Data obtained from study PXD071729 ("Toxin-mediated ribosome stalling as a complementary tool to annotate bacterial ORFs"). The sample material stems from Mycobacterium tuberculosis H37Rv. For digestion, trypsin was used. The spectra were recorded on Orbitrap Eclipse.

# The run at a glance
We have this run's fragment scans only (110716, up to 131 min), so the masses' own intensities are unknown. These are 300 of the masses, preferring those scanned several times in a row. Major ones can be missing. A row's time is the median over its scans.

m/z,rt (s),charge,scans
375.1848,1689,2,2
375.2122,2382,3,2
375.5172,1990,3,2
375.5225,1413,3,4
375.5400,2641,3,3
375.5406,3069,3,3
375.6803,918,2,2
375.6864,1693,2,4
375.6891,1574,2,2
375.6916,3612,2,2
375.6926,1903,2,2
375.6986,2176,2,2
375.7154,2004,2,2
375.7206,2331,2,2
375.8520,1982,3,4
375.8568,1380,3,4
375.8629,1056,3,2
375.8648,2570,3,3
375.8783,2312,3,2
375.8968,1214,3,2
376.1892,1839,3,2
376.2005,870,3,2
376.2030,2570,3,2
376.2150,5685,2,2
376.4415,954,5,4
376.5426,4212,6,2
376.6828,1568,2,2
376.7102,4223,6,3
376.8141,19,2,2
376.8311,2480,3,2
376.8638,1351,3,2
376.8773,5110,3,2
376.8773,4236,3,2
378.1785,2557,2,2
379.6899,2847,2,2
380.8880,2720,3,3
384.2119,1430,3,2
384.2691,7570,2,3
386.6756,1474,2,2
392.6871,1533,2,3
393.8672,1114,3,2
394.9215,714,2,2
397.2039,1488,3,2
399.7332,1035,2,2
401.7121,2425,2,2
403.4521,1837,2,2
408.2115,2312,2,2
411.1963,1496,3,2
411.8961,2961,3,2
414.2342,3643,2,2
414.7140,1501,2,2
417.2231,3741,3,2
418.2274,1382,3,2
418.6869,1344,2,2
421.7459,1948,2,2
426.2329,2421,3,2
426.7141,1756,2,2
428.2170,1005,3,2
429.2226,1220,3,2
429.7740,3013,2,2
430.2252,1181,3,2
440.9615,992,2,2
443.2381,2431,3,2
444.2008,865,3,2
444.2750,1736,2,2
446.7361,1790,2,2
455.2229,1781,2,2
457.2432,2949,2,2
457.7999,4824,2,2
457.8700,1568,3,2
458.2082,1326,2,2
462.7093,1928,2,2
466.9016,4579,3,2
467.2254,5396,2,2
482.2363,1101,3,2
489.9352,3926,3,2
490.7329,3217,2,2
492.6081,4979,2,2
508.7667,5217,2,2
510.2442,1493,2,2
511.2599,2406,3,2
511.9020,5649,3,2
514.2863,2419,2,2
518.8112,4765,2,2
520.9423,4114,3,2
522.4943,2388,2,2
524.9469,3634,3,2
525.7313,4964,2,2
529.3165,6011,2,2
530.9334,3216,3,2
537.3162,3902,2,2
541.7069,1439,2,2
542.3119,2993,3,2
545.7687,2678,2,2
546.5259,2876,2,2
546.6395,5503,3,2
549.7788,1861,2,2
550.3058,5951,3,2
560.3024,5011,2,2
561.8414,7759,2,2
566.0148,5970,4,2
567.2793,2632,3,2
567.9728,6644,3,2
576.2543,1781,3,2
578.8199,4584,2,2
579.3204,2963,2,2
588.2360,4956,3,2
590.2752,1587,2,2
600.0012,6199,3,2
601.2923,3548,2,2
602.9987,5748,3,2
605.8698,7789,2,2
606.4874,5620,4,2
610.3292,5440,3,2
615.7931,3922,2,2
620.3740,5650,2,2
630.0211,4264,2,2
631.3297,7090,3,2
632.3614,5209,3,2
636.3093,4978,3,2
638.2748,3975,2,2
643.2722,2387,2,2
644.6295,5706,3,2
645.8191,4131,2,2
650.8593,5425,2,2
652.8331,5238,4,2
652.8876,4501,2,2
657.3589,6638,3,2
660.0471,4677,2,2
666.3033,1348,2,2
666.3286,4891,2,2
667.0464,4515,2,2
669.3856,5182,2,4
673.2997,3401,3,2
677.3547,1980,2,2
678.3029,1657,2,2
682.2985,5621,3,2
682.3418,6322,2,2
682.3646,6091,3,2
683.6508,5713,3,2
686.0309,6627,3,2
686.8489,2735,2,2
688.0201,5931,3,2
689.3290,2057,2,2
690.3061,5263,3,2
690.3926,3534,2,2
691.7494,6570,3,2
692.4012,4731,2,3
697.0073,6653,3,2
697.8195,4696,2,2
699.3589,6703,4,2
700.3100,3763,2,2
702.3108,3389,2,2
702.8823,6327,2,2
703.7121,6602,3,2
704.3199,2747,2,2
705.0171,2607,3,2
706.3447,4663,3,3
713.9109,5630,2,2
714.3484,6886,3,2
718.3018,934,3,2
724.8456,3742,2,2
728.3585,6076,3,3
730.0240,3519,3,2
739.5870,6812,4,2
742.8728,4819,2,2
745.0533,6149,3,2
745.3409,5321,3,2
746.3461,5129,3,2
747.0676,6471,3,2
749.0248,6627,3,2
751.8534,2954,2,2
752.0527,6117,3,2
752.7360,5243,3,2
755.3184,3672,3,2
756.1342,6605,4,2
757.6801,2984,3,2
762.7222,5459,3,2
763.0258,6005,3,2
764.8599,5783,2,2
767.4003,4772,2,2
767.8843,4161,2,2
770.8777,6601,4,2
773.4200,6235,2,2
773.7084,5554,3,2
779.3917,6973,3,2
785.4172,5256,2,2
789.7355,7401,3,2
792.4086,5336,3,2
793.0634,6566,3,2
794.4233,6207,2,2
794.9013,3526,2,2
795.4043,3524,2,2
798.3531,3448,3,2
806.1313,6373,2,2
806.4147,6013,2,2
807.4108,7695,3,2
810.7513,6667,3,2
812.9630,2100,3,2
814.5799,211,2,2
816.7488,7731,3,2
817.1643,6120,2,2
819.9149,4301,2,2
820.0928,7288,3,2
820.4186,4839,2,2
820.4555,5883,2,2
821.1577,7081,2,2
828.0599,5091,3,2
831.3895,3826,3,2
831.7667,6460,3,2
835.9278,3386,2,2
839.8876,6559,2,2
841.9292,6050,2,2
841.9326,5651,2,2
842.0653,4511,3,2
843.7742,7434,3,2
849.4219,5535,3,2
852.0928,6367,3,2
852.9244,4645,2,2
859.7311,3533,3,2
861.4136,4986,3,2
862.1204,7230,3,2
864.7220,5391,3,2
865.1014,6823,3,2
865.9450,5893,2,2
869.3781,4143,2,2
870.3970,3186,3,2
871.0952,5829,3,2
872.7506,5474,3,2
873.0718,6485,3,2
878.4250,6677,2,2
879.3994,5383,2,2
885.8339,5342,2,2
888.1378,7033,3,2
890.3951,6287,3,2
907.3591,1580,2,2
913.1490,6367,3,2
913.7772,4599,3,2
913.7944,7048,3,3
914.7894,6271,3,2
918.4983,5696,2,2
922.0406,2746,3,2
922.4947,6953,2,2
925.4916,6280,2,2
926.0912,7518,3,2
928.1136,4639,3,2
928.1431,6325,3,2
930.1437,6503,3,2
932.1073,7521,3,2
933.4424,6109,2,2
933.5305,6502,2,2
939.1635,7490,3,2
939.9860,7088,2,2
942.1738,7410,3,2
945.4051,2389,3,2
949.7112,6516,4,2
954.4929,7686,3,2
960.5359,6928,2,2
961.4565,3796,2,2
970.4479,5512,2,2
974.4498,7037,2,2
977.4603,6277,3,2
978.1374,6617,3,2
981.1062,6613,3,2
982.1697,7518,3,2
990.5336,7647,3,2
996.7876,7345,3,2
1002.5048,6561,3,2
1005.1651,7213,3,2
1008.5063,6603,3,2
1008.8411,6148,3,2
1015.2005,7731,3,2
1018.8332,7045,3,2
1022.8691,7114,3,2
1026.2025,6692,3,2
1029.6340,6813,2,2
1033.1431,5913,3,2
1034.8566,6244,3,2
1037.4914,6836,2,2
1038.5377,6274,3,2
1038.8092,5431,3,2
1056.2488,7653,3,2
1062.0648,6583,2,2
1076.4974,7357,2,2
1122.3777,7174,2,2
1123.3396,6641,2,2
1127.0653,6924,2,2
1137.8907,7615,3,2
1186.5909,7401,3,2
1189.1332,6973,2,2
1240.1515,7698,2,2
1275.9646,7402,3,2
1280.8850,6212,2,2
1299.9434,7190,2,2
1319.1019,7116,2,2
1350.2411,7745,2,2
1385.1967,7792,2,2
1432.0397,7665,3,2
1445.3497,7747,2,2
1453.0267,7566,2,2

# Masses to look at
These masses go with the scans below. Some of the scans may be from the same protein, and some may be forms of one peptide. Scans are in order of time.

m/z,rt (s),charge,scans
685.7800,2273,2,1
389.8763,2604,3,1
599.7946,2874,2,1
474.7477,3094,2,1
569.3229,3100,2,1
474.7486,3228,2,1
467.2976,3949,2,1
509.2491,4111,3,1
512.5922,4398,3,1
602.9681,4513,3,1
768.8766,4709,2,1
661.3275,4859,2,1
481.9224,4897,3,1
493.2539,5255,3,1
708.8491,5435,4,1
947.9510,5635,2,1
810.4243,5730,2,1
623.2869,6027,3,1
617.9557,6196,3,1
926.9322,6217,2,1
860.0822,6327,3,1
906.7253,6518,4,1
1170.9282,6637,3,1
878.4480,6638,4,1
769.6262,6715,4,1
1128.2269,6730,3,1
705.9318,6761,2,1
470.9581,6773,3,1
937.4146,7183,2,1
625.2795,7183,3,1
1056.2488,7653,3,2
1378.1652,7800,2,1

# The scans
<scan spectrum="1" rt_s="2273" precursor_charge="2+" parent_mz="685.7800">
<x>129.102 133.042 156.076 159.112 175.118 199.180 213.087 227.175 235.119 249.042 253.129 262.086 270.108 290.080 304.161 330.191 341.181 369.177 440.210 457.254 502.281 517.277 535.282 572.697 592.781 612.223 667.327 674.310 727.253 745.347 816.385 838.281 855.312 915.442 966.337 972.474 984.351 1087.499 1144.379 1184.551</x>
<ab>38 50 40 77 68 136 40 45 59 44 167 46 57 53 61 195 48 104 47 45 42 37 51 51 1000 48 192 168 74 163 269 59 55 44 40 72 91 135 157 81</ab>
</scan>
Candidates, best first:
  ILC[Carbamidomethyl]EQDDDEPH, 0.99
Source protein: Uncharacterized protein Rv1148c (Rv1148c, P9WM55) (or a close relative)
Annotated peaks: 133.042 -> C(cam) immonium, 156.076 -> y1, 199.180 -> a2, 227.175 -> b2, 235.119 -> y2-18, 253.129 -> y2, 572.697 -> y9(2+), 612.223 -> y5, 727.253 -> y6, 838.281 -> y7-17, 855.312 -> y7, 966.337 -> y8-18, 984.351 -> y8, 1144.379 -> y9
Likely interfering peptide: SVPNGVAAGSPEER/2 at m/z 685.34, with 175.118 -> y1, 304.161 -> y2, 674.310 -> y6, 745.347 -> y7, 816.385 -> y8, 972.474 -> y10

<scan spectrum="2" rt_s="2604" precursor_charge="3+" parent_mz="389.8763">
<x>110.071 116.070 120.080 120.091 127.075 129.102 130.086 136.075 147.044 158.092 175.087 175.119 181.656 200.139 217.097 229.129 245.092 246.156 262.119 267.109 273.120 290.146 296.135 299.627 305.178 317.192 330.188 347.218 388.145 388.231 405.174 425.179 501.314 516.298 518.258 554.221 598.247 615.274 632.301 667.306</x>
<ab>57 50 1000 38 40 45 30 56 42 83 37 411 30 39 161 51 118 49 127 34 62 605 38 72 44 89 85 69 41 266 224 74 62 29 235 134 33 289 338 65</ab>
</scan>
Candidates, best first:
  ASHEELLAAAR, 0.99
Source protein: Putative diacyglycerol O-acyltransferase Rv3087 (Rv3087, P9WKB1)
Annotated peaks: 110.071 -> H immonium, 158.092 -> y1-17, 175.119 -> y1, 229.129 -> y2-17, 246.156 -> y2, 296.135 -> b3, 317.192 -> y3, 388.231 -> y4, 425.179 -> b4, 501.314 -> y5, 554.221 -> b5, 667.306 -> b6

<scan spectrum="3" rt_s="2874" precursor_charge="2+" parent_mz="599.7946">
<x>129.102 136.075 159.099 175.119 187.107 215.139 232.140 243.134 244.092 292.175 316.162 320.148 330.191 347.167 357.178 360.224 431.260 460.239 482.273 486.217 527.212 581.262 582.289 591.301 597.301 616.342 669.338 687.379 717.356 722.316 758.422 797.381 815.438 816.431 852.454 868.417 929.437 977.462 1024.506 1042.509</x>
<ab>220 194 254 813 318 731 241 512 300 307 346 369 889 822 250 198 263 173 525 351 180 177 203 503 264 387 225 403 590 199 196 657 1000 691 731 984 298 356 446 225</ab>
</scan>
Candidates, best first: unidentified
Several fragments fit a peptide of similar m/z: KAAPNDAEAIGAANAANVK/3 at m/z 599.32, with 360.224 -> y3, 431.260 -> y4, 482.273 -> b5, 597.301 -> b6, 616.342 -> y6, 687.379 -> y7, 797.381 -> b8, 815.438 -> y9, 868.417 -> b9

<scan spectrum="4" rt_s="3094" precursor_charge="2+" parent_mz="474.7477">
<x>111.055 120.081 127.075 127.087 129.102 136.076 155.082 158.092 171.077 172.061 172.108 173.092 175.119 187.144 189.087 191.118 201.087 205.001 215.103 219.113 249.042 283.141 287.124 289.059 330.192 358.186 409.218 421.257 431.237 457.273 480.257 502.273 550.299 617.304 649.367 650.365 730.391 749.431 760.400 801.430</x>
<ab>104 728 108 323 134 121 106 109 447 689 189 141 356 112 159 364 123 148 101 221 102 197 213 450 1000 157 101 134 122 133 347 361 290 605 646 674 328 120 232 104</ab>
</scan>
Candidates, best first:
  FALN[Deamidated]AANAR, 0.99
Source protein: Malate synthase G (glcB, P9WK17)
Annotated peaks: 120.081 -> F immonium, 158.092 -> y1-17, 175.119 -> y1, 191.118 -> a2, 219.113 -> b2, 431.237 -> y4, 502.273 -> y5, 617.304 -> y6, 730.391 -> y7, 801.430 -> y8

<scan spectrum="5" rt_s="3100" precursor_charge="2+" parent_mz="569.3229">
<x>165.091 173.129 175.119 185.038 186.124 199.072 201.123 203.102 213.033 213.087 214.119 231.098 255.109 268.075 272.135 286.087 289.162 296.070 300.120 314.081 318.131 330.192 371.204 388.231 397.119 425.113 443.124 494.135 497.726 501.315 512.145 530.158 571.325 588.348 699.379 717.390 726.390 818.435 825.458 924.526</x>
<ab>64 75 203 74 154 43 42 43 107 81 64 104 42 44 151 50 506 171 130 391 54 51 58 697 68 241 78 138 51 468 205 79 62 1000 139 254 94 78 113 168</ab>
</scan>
Candidates, best first:
  NVVVSNVPGPR, 0.90
Source protein: Putative diacyglycerol O-acyltransferase Rv3087 (Rv3087, P9WKB1)
Annotated peaks: 175.119 -> y1, 186.124 -> a2, 214.119 -> b2, 726.390 -> y7, 825.458 -> y8, 924.526 -> y9

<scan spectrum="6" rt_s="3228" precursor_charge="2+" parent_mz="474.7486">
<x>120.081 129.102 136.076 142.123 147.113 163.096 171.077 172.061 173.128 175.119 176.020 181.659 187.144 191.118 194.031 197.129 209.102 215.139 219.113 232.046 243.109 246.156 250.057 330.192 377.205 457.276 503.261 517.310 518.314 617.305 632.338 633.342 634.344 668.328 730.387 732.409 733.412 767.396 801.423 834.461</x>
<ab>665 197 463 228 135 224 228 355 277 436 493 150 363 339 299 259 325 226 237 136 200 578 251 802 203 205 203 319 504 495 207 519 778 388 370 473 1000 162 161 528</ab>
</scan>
The same precursor as scan 4, but 2 min later. A modification may sit on another residue here, which would move the fragments between the two sites. The peaks in common include that scan's b2, y1, y6, y7 and y8.
Candidates, best first:
  FALNAAN[Deamidated]AR, 0.98
Source protein: Malate synthase G (glcB, P9WK17)
Annotated peaks: 120.081 -> F immonium, 175.119 -> y1, 191.118 -> a2, 219.113 -> b2, 246.156 -> y2, 503.261 -> y5, 617.305 -> y6, 730.387 -> y7, 801.423 -> y8

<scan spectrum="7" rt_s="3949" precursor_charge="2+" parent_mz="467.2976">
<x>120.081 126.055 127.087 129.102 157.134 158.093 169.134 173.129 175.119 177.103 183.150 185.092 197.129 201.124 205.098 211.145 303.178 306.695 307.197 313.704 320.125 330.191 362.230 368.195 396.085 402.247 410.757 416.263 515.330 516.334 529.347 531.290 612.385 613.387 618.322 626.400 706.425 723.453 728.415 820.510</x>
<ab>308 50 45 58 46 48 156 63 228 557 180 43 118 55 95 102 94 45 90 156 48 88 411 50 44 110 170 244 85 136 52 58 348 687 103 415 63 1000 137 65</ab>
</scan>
Candidates, best first:
  LPPPAAVLR, 0.99
Source protein: 3-hydroxyacyl-thioester dehydratase X (htdX, O53664)
Annotated peaks: 158.093 -> y1-17, 175.119 -> y1, 183.150 -> a2, 211.145 -> b2, 313.704 -> y6(2+), 362.230 -> y7(2+), 402.247 -> y8-17(2+), 410.757 -> y8(2+), 529.347 -> y5, 626.400 -> y6, 706.425 -> y7-17, 723.453 -> y7, 820.510 -> y8

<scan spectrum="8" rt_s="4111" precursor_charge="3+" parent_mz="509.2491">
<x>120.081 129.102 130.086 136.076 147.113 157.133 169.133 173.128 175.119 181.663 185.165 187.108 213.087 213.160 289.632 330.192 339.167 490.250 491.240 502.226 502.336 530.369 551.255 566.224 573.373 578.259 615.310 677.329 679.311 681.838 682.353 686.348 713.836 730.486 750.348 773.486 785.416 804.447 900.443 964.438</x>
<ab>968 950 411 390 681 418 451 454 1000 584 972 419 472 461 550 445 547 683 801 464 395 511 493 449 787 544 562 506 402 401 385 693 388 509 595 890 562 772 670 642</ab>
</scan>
Candidates, best first:
  VPDIHDVALM[Oxidation]EDR, 0.99
Source protein: Malate synthase G (glcB, P9WK17)
Annotated peaks: 169.133 -> a2, 175.119 -> y1, 339.167 -> b6(2+), 502.226 -> y4-64, 551.255 -> y9(2+), 566.224 -> y4, 578.259 -> int PDIHD, 615.310 -> y5-64, 677.329 -> b6, 679.311 -> y5, 681.838 -> y12-64(2+), 686.348 -> y6-64, 713.836 -> y12(2+), 750.348 -> y6, 785.416 -> y7-64, 900.443 -> y8-64, 964.438 -> y8

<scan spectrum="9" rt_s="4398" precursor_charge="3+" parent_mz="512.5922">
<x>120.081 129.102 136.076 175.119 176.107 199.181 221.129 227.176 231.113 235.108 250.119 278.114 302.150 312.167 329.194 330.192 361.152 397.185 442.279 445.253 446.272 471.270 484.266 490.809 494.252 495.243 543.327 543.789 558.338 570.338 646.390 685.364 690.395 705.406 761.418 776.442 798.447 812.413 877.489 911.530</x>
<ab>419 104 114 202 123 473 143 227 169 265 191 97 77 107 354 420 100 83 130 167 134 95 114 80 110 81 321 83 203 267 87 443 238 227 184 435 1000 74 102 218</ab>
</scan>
Candidates, best first:
  NYTAPGGGQFTLPGR, 0.99
Source protein: Malate synthase G (glcB, P9WK17)
Annotated peaks: 120.081 -> F immonium, 136.076 -> Y immonium, 175.119 -> y1, 250.119 -> a2, 278.114 -> b2, 312.167 -> y3-17, 329.194 -> y3, 361.152 -> b3-18, 397.185 -> int PGGGQ, 442.279 -> y4, 543.327 -> y5, 543.789 -> y11(2+), 690.395 -> y6
Likely interfering peptide: FTAFLAQAR/2 at m/z 512.78, with 445.253 -> y4, 558.338 -> y5, 705.406 -> y6, 776.442 -> y7, 877.489 -> y8

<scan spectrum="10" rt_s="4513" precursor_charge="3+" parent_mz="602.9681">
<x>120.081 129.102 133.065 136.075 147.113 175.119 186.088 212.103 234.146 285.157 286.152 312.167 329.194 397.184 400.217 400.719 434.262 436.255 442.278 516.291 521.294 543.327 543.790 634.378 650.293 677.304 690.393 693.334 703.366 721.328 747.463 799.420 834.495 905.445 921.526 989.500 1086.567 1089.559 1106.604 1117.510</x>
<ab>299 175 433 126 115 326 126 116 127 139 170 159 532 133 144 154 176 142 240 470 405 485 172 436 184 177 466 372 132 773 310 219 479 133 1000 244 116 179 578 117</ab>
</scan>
Compared with scan 9, the neutral mass is about 271.13 Da heavier. Recurring here: scan 9's y1, y3, y4, y5, y6 and y11(2+).
Candidates, best first:
  DRNYTAPGGGQFTLPGR, 0.99
Source protein: Malate synthase G (glcB, P9WK17)
Annotated peaks: 120.081 -> F immonium, 136.075 -> Y immonium, 175.119 -> y1, 212.103 -> int PGG, 312.167 -> y3-17, 329.194 -> y3, 397.184 -> int PGGGQ, 400.719 -> y7-18(2+), 442.278 -> y4, 543.327 -> y5, 543.790 -> y11(2+), 650.293 -> b5, 690.393 -> y6, 693.334 -> a6, 721.328 -> b6, 1086.567 -> y11, 1117.510 -> b11

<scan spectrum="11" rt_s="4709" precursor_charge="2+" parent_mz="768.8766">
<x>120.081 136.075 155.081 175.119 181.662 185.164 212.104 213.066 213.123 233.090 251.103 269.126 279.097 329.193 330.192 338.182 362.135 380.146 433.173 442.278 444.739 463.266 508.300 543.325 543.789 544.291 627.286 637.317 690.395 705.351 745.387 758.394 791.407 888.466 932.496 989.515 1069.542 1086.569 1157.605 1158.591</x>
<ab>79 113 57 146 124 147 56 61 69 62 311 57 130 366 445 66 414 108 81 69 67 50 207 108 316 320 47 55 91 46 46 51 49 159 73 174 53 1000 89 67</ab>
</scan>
Compared with scan 9, this peptide measures about 0.98 Da heavier. Shared peaks include scan 9's y1, y3, y4, y5, y6 and y11(2+). Moved by the same mass: scan 9's b2 to 279.097.
Candidates, best first:
  N[Deamidated]YTAPGGGQFTLPGR, 0.98
Source protein: Malate synthase G (glcB, P9WK17)
Annotated peaks: 120.081 -> F immonium, 136.075 -> Y immonium, 155.081 -> int PG, 175.119 -> y1, 212.104 -> int PGG, 251.103 -> a2, 269.126 -> int PGGG, 279.097 -> b2, 329.193 -> y3, 362.135 -> b3-18, 380.146 -> b3, 433.173 -> b4-18, 442.278 -> y4, 543.325 -> y5, 543.789 -> y11(2+), 544.291 -> y11(2+) 13C, 690.395 -> y6, 932.496 -> y9, 989.515 -> y10, 1069.542 -> y11-17, 1086.569 -> y11, 1157.605 -> y12

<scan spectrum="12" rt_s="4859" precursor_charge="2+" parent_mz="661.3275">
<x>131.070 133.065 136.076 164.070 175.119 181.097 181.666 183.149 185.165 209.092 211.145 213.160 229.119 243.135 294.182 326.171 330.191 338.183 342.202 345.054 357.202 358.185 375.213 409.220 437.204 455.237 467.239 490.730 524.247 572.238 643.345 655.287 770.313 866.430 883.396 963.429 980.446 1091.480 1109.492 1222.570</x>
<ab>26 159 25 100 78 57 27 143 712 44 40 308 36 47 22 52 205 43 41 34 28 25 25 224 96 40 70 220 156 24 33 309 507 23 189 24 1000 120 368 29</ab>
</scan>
Candidates, best first:
  VIEPIDMDAYR, 0.99
Source protein: Malate synthase G (glcB, P9WK17)
Annotated peaks: 136.076 -> Y immonium, 175.119 -> y1, 183.149 -> int PI-28, 185.165 -> a2, 211.145 -> int PI, 213.160 -> b2, 229.119 -> int ID, 243.135 -> int IE, 326.171 -> int PID, 338.183 -> y2, 342.202 -> b3, 409.220 -> y3, 490.730 -> y8(2+), 524.247 -> y4, 572.238 -> int PIDMD, 655.287 -> y5, 770.313 -> y6, 883.396 -> y7, 963.429 -> y8-17, 980.446 -> y8, 1091.480 -> y9-18, 1109.492 -> y9, 1222.570 -> y10

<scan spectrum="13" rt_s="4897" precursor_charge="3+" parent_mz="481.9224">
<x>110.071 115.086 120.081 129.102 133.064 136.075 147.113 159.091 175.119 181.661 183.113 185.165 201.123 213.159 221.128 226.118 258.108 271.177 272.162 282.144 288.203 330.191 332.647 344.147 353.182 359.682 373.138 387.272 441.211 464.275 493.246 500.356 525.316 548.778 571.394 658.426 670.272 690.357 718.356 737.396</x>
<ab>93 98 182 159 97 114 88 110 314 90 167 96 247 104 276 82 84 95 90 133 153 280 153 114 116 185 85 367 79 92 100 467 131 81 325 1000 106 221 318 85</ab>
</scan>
Candidates, best first:
  VEDVLGLPQNTMK, 0.90
Source protein: Malate synthase G (glcB, P9WK17)
Annotated peaks: 129.102 -> y1-18, 147.113 -> y1, 201.123 -> a2, 344.147 -> b3, 359.682 -> y6(2+), 493.246 -> y4, 718.356 -> y6
Likely interfering peptide: EVAADDSVSAIVLR/3 at m/z 482.26, with 175.119 -> y1, 288.203 -> y2, 387.272 -> y3, 500.356 -> y4, 571.394 -> y5, 658.426 -> y6

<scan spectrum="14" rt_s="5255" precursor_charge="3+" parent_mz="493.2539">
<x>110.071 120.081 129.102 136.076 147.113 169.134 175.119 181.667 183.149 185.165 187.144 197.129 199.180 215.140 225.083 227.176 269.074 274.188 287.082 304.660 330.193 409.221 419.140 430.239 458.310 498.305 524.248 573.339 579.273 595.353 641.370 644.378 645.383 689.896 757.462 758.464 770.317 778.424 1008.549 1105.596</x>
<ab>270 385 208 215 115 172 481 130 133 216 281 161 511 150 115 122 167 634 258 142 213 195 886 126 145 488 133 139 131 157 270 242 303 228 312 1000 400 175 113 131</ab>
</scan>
Relative to scan 12, the neutral mass is about 156.10 Da heavier. Shared peaks include that scan's y1, y3, y4 and y6. Moved by the same mass: that scan's b3 to 498.305 (b4 here).
Candidates, best first:
  RVIEPIDMDAYR, 0.99
Source protein: Malate synthase G (glcB, P9WK17)
Annotated peaks: 120.081 -> b2-17(2+), 136.076 -> Y immonium, 175.119 -> y1, 409.221 -> y3, 498.305 -> b4, 524.248 -> y4, 595.353 -> b5, 770.317 -> y6
Likely interfering peptide: LILADAIVR/2 at m/z 492.32, with 227.176 -> b2, 274.188 -> y2, 458.310 -> y4, 573.339 -> y5, 644.378 -> y6, 757.462 -> y7

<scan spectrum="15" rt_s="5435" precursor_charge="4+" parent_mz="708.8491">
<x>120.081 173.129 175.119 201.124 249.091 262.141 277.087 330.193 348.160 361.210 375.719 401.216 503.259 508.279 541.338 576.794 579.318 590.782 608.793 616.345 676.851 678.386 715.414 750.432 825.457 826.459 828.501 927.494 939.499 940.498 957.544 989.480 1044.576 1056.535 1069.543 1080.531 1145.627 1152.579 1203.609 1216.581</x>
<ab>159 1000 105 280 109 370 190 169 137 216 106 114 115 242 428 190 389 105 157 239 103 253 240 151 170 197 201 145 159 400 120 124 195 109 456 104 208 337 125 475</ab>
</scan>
Candidates, best first: unidentified
Several fragments fit a peptide of similar m/z: TVM[Oxidation]ENFVAFVDK/2 at m/z 708.35, with 201.124 -> b2, 262.141 -> y2, 348.160 -> b3, 361.210 -> y3, 508.279 -> y4, 579.318 -> y5, 678.386 -> y6, 939.499 -> y8

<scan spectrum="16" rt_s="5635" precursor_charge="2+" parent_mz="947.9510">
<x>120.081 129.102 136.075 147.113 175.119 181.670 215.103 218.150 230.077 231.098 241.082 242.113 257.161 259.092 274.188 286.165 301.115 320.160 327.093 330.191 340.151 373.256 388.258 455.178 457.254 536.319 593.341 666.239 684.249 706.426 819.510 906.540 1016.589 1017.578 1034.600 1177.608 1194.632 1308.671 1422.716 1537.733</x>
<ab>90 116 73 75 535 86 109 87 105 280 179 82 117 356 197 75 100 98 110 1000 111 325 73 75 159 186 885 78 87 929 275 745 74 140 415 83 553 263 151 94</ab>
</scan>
Candidates, best first:
  EEVDNNC[Carbamidomethyl]QSILGYVVR, 0.99
Source protein: Malate synthase G (glcB, P9WK17)
Annotated peaks: 136.075 -> Y immonium, 175.119 -> y1, 215.103 -> int VD, 230.077 -> int DN, 231.098 -> a2, 241.082 -> b2-18, 257.161 -> y2-17, 259.092 -> b2, 274.188 -> y2, 320.160 -> int GYV, 340.151 -> b3-18, 373.256 -> y3, 455.178 -> b4-18, 536.319 -> y4, 593.341 -> y5, 684.249 -> b6-17, 706.426 -> y6, 819.510 -> y7, 906.540 -> y8, 1016.589 -> y9-18, 1017.578 -> y9-17, 1034.600 -> y9, 1177.608 -> y10-17, 1194.632 -> y10, 1308.671 -> y11, 1422.716 -> y12, 1537.733 -> y13

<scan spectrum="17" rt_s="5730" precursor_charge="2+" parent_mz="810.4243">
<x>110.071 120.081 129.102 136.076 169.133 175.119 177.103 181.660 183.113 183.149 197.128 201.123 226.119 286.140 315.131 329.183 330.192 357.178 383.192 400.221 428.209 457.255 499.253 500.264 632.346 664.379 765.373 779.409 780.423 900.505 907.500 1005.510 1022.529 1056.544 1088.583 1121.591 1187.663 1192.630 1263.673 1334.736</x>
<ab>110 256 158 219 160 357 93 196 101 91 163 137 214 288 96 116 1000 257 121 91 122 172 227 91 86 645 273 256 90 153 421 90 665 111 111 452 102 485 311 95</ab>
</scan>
Candidates, best first:
  GDLAAAVDKDGTAFLR, 0.99
Source protein: Malate synthase G (glcB, P9WK17)
Annotated peaks: 120.081 -> F immonium, 175.119 -> y1, 286.140 -> b3, 329.183 -> a4, 357.178 -> b4, 400.221 -> a5, 428.209 -> b5, 499.253 -> b6, 632.346 -> y12(2+), 664.379 -> y6, 779.409 -> y7, 907.500 -> y8, 1005.510 -> y9-17, 1022.529 -> y9, 1121.591 -> y10, 1192.630 -> y11, 1263.673 -> y12

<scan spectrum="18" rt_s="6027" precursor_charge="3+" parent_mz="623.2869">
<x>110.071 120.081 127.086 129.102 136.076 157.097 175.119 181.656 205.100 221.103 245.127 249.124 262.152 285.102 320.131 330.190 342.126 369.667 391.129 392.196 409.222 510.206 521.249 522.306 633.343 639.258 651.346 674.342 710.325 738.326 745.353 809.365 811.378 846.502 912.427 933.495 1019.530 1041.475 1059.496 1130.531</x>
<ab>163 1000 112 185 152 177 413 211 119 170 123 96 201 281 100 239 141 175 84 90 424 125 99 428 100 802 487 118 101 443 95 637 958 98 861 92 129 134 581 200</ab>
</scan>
Candidates, best first:
  M[Oxidation]HGPAEVAFTC[Carbamidomethyl]ELFSR, 0.99
Source protein: Malate synthase G (glcB, P9WK17)
Annotated peaks: 110.071 -> H immonium, 120.081 -> F immonium, 175.119 -> y1, 221.103 -> b2-64, 245.127 -> y2-17, 249.124 -> int FT, 262.152 -> y2, 285.102 -> b2, 320.131 -> b6(2+), 342.126 -> b3, 369.667 -> b7(2+), 391.129 -> int TC[Carbamidomethyl]E, 392.196 -> y3-17, 409.222 -> y3, 521.249 -> y8-18(2+), 522.306 -> y4, 633.343 -> y5-18, 639.258 -> b6, 651.346 -> y5, 738.326 -> b7, 809.365 -> b8, 811.378 -> y6, 912.427 -> y7, 1041.475 -> y8-18, 1059.496 -> y8, 1130.531 -> y9

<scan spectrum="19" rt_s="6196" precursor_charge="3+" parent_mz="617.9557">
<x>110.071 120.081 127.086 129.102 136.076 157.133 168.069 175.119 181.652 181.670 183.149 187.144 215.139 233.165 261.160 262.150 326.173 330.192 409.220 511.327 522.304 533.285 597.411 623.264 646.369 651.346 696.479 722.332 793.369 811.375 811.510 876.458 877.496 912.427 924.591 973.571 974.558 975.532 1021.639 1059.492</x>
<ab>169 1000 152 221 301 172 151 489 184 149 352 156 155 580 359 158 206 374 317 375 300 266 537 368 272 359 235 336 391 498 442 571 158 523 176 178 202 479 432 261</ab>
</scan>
Relative to scan 18, the neutral mass is about 15.99 Da lighter. The peaks in common include that scan's y1, y2, y3, y4, y5, y6, y7 and y8. Shifted by that mass: that scan's b6 to 623.264, b7 to 722.332, b8 to 793.369.
Candidates, best first:
  MHGPAEVAFTC[Carbamidomethyl]ELFSR, 0.99
Source protein: Malate synthase G (glcB, P9WK17)
Annotated peaks: 110.071 -> H immonium, 120.081 -> F immonium, 175.119 -> y1, 233.165 -> int LF-28, 261.160 -> int LF, 262.150 -> y2, 326.173 -> y5(2+), 409.220 -> y3, 522.304 -> y4, 623.264 -> b6, 651.346 -> y5, 722.332 -> b7, 793.369 -> b8, 811.375 -> y6, 912.427 -> y7, 1059.492 -> y8
Likely interfering peptide: ITPIDVPLIVR/2 at m/z 618.39, with 215.139 -> b2, 597.411 -> y5, 696.479 -> y6, 811.510 -> y7, 924.591 -> y8, 1021.639 -> y9

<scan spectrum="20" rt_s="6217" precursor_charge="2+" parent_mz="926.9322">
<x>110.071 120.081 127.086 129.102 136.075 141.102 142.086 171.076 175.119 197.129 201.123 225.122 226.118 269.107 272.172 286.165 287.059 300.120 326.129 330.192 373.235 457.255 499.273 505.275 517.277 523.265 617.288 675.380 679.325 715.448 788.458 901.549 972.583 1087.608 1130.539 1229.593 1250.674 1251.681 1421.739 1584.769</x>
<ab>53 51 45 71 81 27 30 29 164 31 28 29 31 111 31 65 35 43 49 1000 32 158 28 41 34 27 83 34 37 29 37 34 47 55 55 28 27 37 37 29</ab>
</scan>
Candidates, best first:
  MHGPAEVAFTC[Carbamidomethyl]ELFSR via the M+1 peak, 0.75
  none of these, 0.25
Source protein: Malate synthase G (glcB, P9WK17), if the peptide is right
Annotated peaks: 110.071 -> H immonium, 120.081 -> F immonium, 175.119 -> y1, 269.107 -> b2, 326.129 -> b3, 505.275 -> y4-17, 1130.539 -> y9, 1229.593 -> y10

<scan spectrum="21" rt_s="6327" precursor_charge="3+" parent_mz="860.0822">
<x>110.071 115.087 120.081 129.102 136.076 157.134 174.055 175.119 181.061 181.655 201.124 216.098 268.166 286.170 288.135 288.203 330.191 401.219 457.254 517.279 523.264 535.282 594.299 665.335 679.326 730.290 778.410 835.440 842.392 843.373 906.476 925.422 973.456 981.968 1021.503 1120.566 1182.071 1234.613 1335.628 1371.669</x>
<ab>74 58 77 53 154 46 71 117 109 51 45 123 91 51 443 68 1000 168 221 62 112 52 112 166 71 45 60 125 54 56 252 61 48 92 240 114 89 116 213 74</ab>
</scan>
Candidates, best first:
  SQPW[Trp->Kynurenin]ILAYEDHNVDAGLAAGFSGR, 0.85
  none of these, 0.15
Source protein: Malate synthase G (glcB, P9WK17)
Annotated peaks: 110.071 -> H immonium, 120.081 -> F immonium, 136.076 -> Y immonium, 175.119 -> y1, 216.098 -> b2, 288.135 -> int PW[Trp->Kynurenin], 401.219 -> int PW[Trp->Kynurenin]I, 523.264 -> y5, 594.299 -> y6, 665.335 -> y7, 778.410 -> y8, 835.440 -> y9, 906.476 -> y10, 925.422 -> y18(2+), 973.456 -> y19-17(2+), 981.968 -> y19(2+), 1021.503 -> y11, 1120.566 -> y12, 1182.071 -> y22(2+), 1234.613 -> y13, 1371.669 -> y14

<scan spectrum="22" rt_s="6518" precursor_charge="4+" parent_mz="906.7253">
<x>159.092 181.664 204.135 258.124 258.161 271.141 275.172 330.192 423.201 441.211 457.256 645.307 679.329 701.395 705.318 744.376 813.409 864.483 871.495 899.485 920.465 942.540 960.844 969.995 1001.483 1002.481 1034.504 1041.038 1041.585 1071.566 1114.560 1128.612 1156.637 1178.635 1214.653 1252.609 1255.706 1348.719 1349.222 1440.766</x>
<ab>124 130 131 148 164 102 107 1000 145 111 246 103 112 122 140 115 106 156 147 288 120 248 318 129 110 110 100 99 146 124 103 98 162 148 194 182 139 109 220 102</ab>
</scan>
Candidates, best first:
  AGASTAWVPSPTAATLHALHYHQVDVAAVQQGLAGK, 0.90
Source protein: Malate synthase G (glcB, P9WK17)
Annotated peaks: 159.092 -> W immonium, 204.135 -> y2, 258.124 -> int AW, 275.172 -> y3, 441.211 -> b6-18, 645.307 -> b7, 701.395 -> y7, 744.376 -> b8, 871.495 -> y9, 899.485 -> y26(3+), 942.540 -> y10, 960.844 -> y28(3+), 1071.566 -> y20(2+), 1156.637 -> y12, 1178.635 -> y22(2+), 1255.706 -> y13, 1348.719 -> y26(2+), 1349.222 -> y26(2+) 13C, 1440.766 -> y28(2+)

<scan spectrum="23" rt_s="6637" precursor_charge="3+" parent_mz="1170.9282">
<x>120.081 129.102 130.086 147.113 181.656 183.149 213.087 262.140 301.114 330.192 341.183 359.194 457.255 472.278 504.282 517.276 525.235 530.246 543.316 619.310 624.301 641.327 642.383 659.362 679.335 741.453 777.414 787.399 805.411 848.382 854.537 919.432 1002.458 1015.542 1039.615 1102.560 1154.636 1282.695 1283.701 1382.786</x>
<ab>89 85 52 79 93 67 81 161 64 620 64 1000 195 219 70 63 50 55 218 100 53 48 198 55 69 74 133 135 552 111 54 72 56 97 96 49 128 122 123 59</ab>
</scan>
Candidates, best first:
  KFLDDSVPLSSGSFGDATGFTVQDGQLVVALPDK, 0.90
Source protein: Malate synthase G (glcB, P9WK17)
Annotated peaks: 120.081 -> F immonium, 129.102 -> y1-18, 130.086 -> y1-17, 147.113 -> y1, 213.087 -> int PD, 262.140 -> y2, 301.114 -> int QDG, 341.183 -> y3-18, 359.194 -> y3, 472.278 -> y4, 504.282 -> b4, 543.316 -> y5, 619.310 -> b5, 642.383 -> y6, 741.453 -> y7, 777.414 -> a7, 787.399 -> b7-18, 805.411 -> b7, 854.537 -> y8, 1015.542 -> b9, 1039.615 -> y10, 1154.636 -> y11, 1282.695 -> y12, 1283.701 -> y12 13C

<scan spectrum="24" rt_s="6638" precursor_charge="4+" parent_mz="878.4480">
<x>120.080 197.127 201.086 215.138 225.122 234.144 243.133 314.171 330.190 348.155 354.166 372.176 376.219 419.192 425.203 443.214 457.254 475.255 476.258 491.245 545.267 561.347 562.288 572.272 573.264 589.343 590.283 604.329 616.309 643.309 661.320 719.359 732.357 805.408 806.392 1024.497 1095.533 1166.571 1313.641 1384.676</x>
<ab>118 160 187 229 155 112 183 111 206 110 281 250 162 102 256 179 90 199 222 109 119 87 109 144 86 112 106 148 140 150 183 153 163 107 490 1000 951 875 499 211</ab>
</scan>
Candidates, best first:
  KFLDDSVPLSSGSFGDATGFTVQDGQLVVALPDK, 0.60
  none of these, 0.40
Source protein: Malate synthase G (glcB, P9WK17), if the peptide is right
Annotated peaks: 120.080 -> F immonium, 443.214 -> b8-17(2+), 732.357 -> b14-17(2+), 805.408 -> b7
Likely interfering peptide: ELEAFAAFASDLDAASK/2 at m/z 878.43, with 234.144 -> y2, 243.133 -> b2, 372.176 -> b3, 376.219 -> y4, 491.245 -> y5, 590.283 -> b5, 604.329 -> y6, 661.320 -> b6, 719.359 -> y7, 806.392 -> y8, 1024.497 -> y10, 1095.533 -> y11, 1166.571 -> y12, 1313.641 -> y13, 1384.676 -> y14

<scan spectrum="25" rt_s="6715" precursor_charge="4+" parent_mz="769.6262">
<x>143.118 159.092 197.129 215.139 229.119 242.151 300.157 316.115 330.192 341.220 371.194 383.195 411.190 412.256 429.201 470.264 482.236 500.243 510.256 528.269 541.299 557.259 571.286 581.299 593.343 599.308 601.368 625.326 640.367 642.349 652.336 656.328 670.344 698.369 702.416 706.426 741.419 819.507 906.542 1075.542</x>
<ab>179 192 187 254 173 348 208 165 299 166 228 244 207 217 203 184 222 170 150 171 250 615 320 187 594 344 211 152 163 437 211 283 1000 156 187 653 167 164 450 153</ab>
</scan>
Relative to scan 16, the neutral mass is about 1180.59 Da heavier. Shared peaks include that scan's y5, y6, y7 and y8.
Candidates, best first:
  ELAWAPDEIREEVDNNC[Carbamidomethyl]QSILGYVVR, 0.60
  none of these, 0.40
Source protein: Malate synthase G (glcB, P9WK17), if the peptide is right
Annotated peaks: 159.092 -> W immonium, 215.139 -> a2, 482.236 -> b4-18, 500.243 -> b4, 571.286 -> b5, 593.343 -> y5, 706.426 -> y6, 819.507 -> y7, 906.542 -> y8

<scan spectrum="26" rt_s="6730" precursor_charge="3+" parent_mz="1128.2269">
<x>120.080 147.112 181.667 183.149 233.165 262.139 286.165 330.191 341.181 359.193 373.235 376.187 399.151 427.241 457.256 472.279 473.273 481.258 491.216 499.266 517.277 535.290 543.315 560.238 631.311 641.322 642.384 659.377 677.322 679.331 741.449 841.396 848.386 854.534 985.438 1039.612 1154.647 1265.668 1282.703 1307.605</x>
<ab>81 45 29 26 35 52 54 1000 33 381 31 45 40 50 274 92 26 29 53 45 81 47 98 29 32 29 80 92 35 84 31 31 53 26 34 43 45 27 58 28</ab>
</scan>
Relative to scan 23, this peptide measures about 128.10 Da lighter. Recurring here: scan 23's y4, y5, y6, y7, y8, y10, y11 and y12. Moved by the same mass: scan 23's b4 to 376.187 (b3 here), b5 to 491.216 (b4 here), b7 to 677.322 (b6 here).
Candidates, best first:
  FLDDSVPLSSGSFGDATGFTVQDGQLVVALPDK, 0.90
Source protein: Malate synthase G (glcB, P9WK17)
Annotated peaks: 120.080 -> F immonium, 147.112 -> y1, 233.165 -> a2, 262.139 -> y2, 341.181 -> y3-18, 359.193 -> y3, 376.187 -> b3, 472.279 -> y4, 491.216 -> b4, 543.315 -> y5, 560.238 -> b5-18, 642.384 -> y6, 677.322 -> b6, 741.449 -> y7, 854.534 -> y8, 1039.612 -> y10, 1154.647 -> y11, 1265.668 -> y12-17, 1282.703 -> y12

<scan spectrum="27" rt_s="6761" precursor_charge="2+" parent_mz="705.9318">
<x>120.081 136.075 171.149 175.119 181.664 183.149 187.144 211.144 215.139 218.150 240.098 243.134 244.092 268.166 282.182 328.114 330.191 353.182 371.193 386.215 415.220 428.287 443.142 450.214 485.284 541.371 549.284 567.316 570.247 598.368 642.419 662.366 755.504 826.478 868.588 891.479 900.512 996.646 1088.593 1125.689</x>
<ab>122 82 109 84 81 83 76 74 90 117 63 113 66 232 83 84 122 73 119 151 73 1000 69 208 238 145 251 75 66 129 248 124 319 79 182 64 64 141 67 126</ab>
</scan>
Candidates, best first:
  ATIEQLLTIPLAK, 0.99
Source protein: Malate synthase G (glcB, P9WK17)
Annotated peaks: 183.149 -> int IP-28, 187.144 -> int TI-28, 211.144 -> int IP, 215.139 -> int TI, 218.150 -> y2, 243.134 -> int IE, 268.166 -> b3-18, 282.182 -> int PLA, 353.182 -> int IEQ-18, 371.193 -> int IEQ, 415.220 -> b4, 428.287 -> y4, 541.371 -> y5, 642.419 -> y6, 755.504 -> y7, 868.588 -> y8, 996.646 -> y9, 1125.689 -> y10

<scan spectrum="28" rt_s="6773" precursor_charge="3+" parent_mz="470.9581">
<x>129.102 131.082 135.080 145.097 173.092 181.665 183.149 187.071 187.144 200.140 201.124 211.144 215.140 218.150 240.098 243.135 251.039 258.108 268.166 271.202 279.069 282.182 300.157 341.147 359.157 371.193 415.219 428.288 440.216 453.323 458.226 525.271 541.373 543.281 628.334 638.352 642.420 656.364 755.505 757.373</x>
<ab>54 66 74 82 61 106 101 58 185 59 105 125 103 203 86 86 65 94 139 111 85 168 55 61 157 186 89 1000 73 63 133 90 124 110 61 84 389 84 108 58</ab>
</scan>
Same neutral mass as scan 27, in a different charge state and at about the same time. The peaks in common include that scan's b4, y2, y4, y5, y6 and y7.
Candidates, best first:
  ATIEQLLTIPLAK, 0.99
Source protein: Malate synthase G (glcB, P9WK17)
Annotated peaks: 129.102 -> y1-18, 145.097 -> a2, 173.092 -> b2, 183.149 -> int IP-28, 187.144 -> int TI-28, 200.140 -> y2-18, 201.124 -> y2-17, 211.144 -> int IP, 215.140 -> int TI, 218.150 -> y2, 240.098 -> int EQ-18, 243.135 -> int IE, 258.108 -> int EQ, 268.166 -> b3-18, 282.182 -> int PLA, 371.193 -> int IEQ, 415.219 -> b4, 428.288 -> y4, 525.271 -> b5-18, 541.373 -> y5, 543.281 -> b5, 638.352 -> b6-18, 642.420 -> y6, 656.364 -> b6, 755.505 -> y7

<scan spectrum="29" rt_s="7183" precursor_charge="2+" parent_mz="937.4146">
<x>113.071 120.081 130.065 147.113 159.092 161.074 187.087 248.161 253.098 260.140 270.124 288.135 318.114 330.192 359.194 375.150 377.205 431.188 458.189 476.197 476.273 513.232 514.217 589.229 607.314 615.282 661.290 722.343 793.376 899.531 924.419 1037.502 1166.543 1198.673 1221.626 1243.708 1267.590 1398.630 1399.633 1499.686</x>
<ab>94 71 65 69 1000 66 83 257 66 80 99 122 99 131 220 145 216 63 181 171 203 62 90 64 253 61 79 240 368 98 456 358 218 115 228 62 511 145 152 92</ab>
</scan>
Candidates, best first:
  GMWTMTELMADMVETK, 0.99
Source protein: Malate synthase G (glcB, P9WK17)
Annotated peaks: 147.113 -> y1, 159.092 -> W immonium, 161.074 -> a2, 248.161 -> y2, 260.140 -> int WT-28, 270.124 -> int WT-18, 288.135 -> int WT, 318.114 -> int MAD, 359.194 -> y3-18, 375.150 -> b3, 377.205 -> y3, 458.189 -> b4-18, 476.197 -> b4, 476.273 -> y4, 589.229 -> b5-18, 607.314 -> y5, 722.343 -> y6, 793.376 -> y7, 924.419 -> y8, 1037.502 -> y9, 1166.543 -> y10, 1267.590 -> y11, 1398.630 -> y12, 1399.633 -> y12 13C, 1499.686 -> y13

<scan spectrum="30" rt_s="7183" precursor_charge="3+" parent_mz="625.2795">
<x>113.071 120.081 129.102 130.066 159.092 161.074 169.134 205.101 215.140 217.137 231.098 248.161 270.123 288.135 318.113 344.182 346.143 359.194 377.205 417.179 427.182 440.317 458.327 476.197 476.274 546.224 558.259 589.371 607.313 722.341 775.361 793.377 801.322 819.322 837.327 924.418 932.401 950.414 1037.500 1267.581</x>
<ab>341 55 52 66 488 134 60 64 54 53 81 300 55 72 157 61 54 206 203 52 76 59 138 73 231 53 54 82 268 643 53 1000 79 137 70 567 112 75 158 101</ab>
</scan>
The same neutral mass as scan 29, at another charge and at about the same time. Shared peaks include that scan's y2, y3, y4, y5, y6, y7, y8 and y9.
Candidates, best first:
  GMWTMTELMADMVETK, 0.99
Source protein: Malate synthase G (glcB, P9WK17)
Annotated peaks: 129.102 -> y1-18, 159.092 -> W immonium, 161.074 -> a2, 231.098 -> int TE, 248.161 -> y2, 270.123 -> int WT-18, 288.135 -> int WT, 318.113 -> int MAD, 344.182 -> int TEL, 346.143 -> int DMV, 359.194 -> y3-18, 377.205 -> y3, 417.179 -> int ADMV, 476.197 -> b4, 476.274 -> y4, 607.313 -> y5, 722.341 -> y6, 775.361 -> y7-18, 793.377 -> y7, 819.322 -> b7-18, 837.327 -> b7, 924.418 -> y8, 932.401 -> b8-18, 950.414 -> b8, 1037.500 -> y9

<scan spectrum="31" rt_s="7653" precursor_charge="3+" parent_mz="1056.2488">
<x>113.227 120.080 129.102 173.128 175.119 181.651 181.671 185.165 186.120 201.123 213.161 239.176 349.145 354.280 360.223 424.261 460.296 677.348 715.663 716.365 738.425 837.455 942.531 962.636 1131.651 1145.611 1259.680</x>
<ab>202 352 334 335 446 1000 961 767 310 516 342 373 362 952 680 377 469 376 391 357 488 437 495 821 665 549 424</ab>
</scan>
Candidates, best first: unidentified

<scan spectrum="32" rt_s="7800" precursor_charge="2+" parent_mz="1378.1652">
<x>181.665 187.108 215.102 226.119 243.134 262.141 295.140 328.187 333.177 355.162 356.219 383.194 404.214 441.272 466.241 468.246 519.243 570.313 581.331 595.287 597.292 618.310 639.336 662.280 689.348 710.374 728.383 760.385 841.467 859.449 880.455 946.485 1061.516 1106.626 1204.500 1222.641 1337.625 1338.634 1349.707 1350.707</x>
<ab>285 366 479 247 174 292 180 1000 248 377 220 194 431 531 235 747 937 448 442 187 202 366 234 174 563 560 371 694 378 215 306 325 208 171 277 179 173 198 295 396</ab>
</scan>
Candidates, best first:
  DVILESAITTIM[Oxidation]DFEDSVAAVDAADK, 0.99
Source protein: Malate synthase G (glcB, P9WK17)
Annotated peaks: 187.108 -> a2, 215.102 -> b2, 243.134 -> int LE, 262.141 -> y2, 328.187 -> b3, 333.177 -> y3, 356.219 -> int ILE, 404.214 -> y4, 441.272 -> b4, 519.243 -> y5, 570.313 -> b5, 618.310 -> y6, 639.336 -> b6-18, 689.348 -> y7, 710.374 -> b7-18, 728.383 -> b7, 760.385 -> y8, 841.467 -> b8, 859.449 -> y9, 946.485 -> y10, 1061.516 -> y11, 1337.625 -> y13, 1338.634 -> y13 13C

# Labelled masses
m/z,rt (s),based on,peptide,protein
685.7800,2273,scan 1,ILC[Carbamidomethyl]EQDDDEPH,Rv1148c (or a close relative)
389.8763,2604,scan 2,ASHEELLAAAR,Rv3087
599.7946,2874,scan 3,no label,-
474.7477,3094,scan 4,FALN[Deamidated]AANAR,glcB
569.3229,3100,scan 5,NVVVSNVPGPR,Rv3087
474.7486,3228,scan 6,FALNAAN[Deamidated]AR,glcB
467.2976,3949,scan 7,LPPPAAVLR,htdX
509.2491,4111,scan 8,VPDIHDVALM[Oxidation]EDR,glcB
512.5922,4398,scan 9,NYTAPGGGQFTLPGR,glcB
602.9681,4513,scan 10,DRNYTAPGGGQFTLPGR,glcB
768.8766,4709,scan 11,N[Deamidated]YTAPGGGQFTLPGR,glcB
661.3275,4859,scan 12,VIEPIDMDAYR,glcB
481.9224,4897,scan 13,VEDVLGLPQNTMK,glcB
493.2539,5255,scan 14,RVIEPIDMDAYR,glcB
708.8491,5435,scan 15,no label,-
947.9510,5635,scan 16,EEVDNNC[Carbamidomethyl]QSILGYVVR,glcB
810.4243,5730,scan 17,GDLAAAVDKDGTAFLR,glcB
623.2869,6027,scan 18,M[Oxidation]HGPAEVAFTC[Carbamidomethyl]ELFSR,glcB
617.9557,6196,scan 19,MHGPAEVAFTC[Carbamidomethyl]ELFSR,glcB
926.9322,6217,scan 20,MHGPAEVAFTC[Carbamidomethyl]ELFSR via the M+1 peak (uncertain),"glcB, if the peptide is right"
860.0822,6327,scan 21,SQPW[Trp->Kynurenin]ILAYEDHNVDAGLAAGFSGR,glcB
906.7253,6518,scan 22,AGASTAWVPSPTAATLHALHYHQVDVAAVQQGLAGK,glcB
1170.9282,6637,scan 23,KFLDDSVPLSSGSFGDATGFTVQDGQLVVALPDK,glcB
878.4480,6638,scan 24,KFLDDSVPLSSGSFGDATGFTVQDGQLVVALPDK (uncertain),"glcB, if the peptide is right"
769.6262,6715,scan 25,ELAWAPDEIREEVDNNC[Carbamidomethyl]QSILGYVVR (uncertain),"glcB, if the peptide is right"
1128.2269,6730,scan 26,FLDDSVPLSSGSFGDATGFTVQDGQLVVALPDK,glcB
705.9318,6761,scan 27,ATIEQLLTIPLAK,glcB
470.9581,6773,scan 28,ATIEQLLTIPLAK,glcB
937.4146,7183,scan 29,GMWTMTELMADMVETK,glcB
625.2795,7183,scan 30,GMWTMTELMADMVETK,glcB
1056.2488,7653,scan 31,no label,-
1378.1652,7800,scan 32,DVILESAITTIM[Oxidation]DFEDSVAAVDAADK,glcB

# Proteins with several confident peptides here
- Scans 2 and 5: 2 peptides of Putative diacyglycerol O-acyltransferase Rv3087 (Rv3087, P9WKB1). These scans cover residues 383-393 and 452-462 of its 472 residues.
- Scans 4, 6, 8, 9, 10, 11, 12, 13, 14, 16, 17, 18, 19, 21, 22, 23, 26, 27, 28, 29, 30 and 32: 17 peptides of Malate synthase G (glcB, P9WK17). These scans cover residues 71-82, 126-134, 174-207, 259-284, 297-312, 317-333, 400-428, 485-508, 514-529, 535-570, 573-585, 596-611 and 622-634 of its 741 residues. Scans 20, 24 and 25 may belong here too.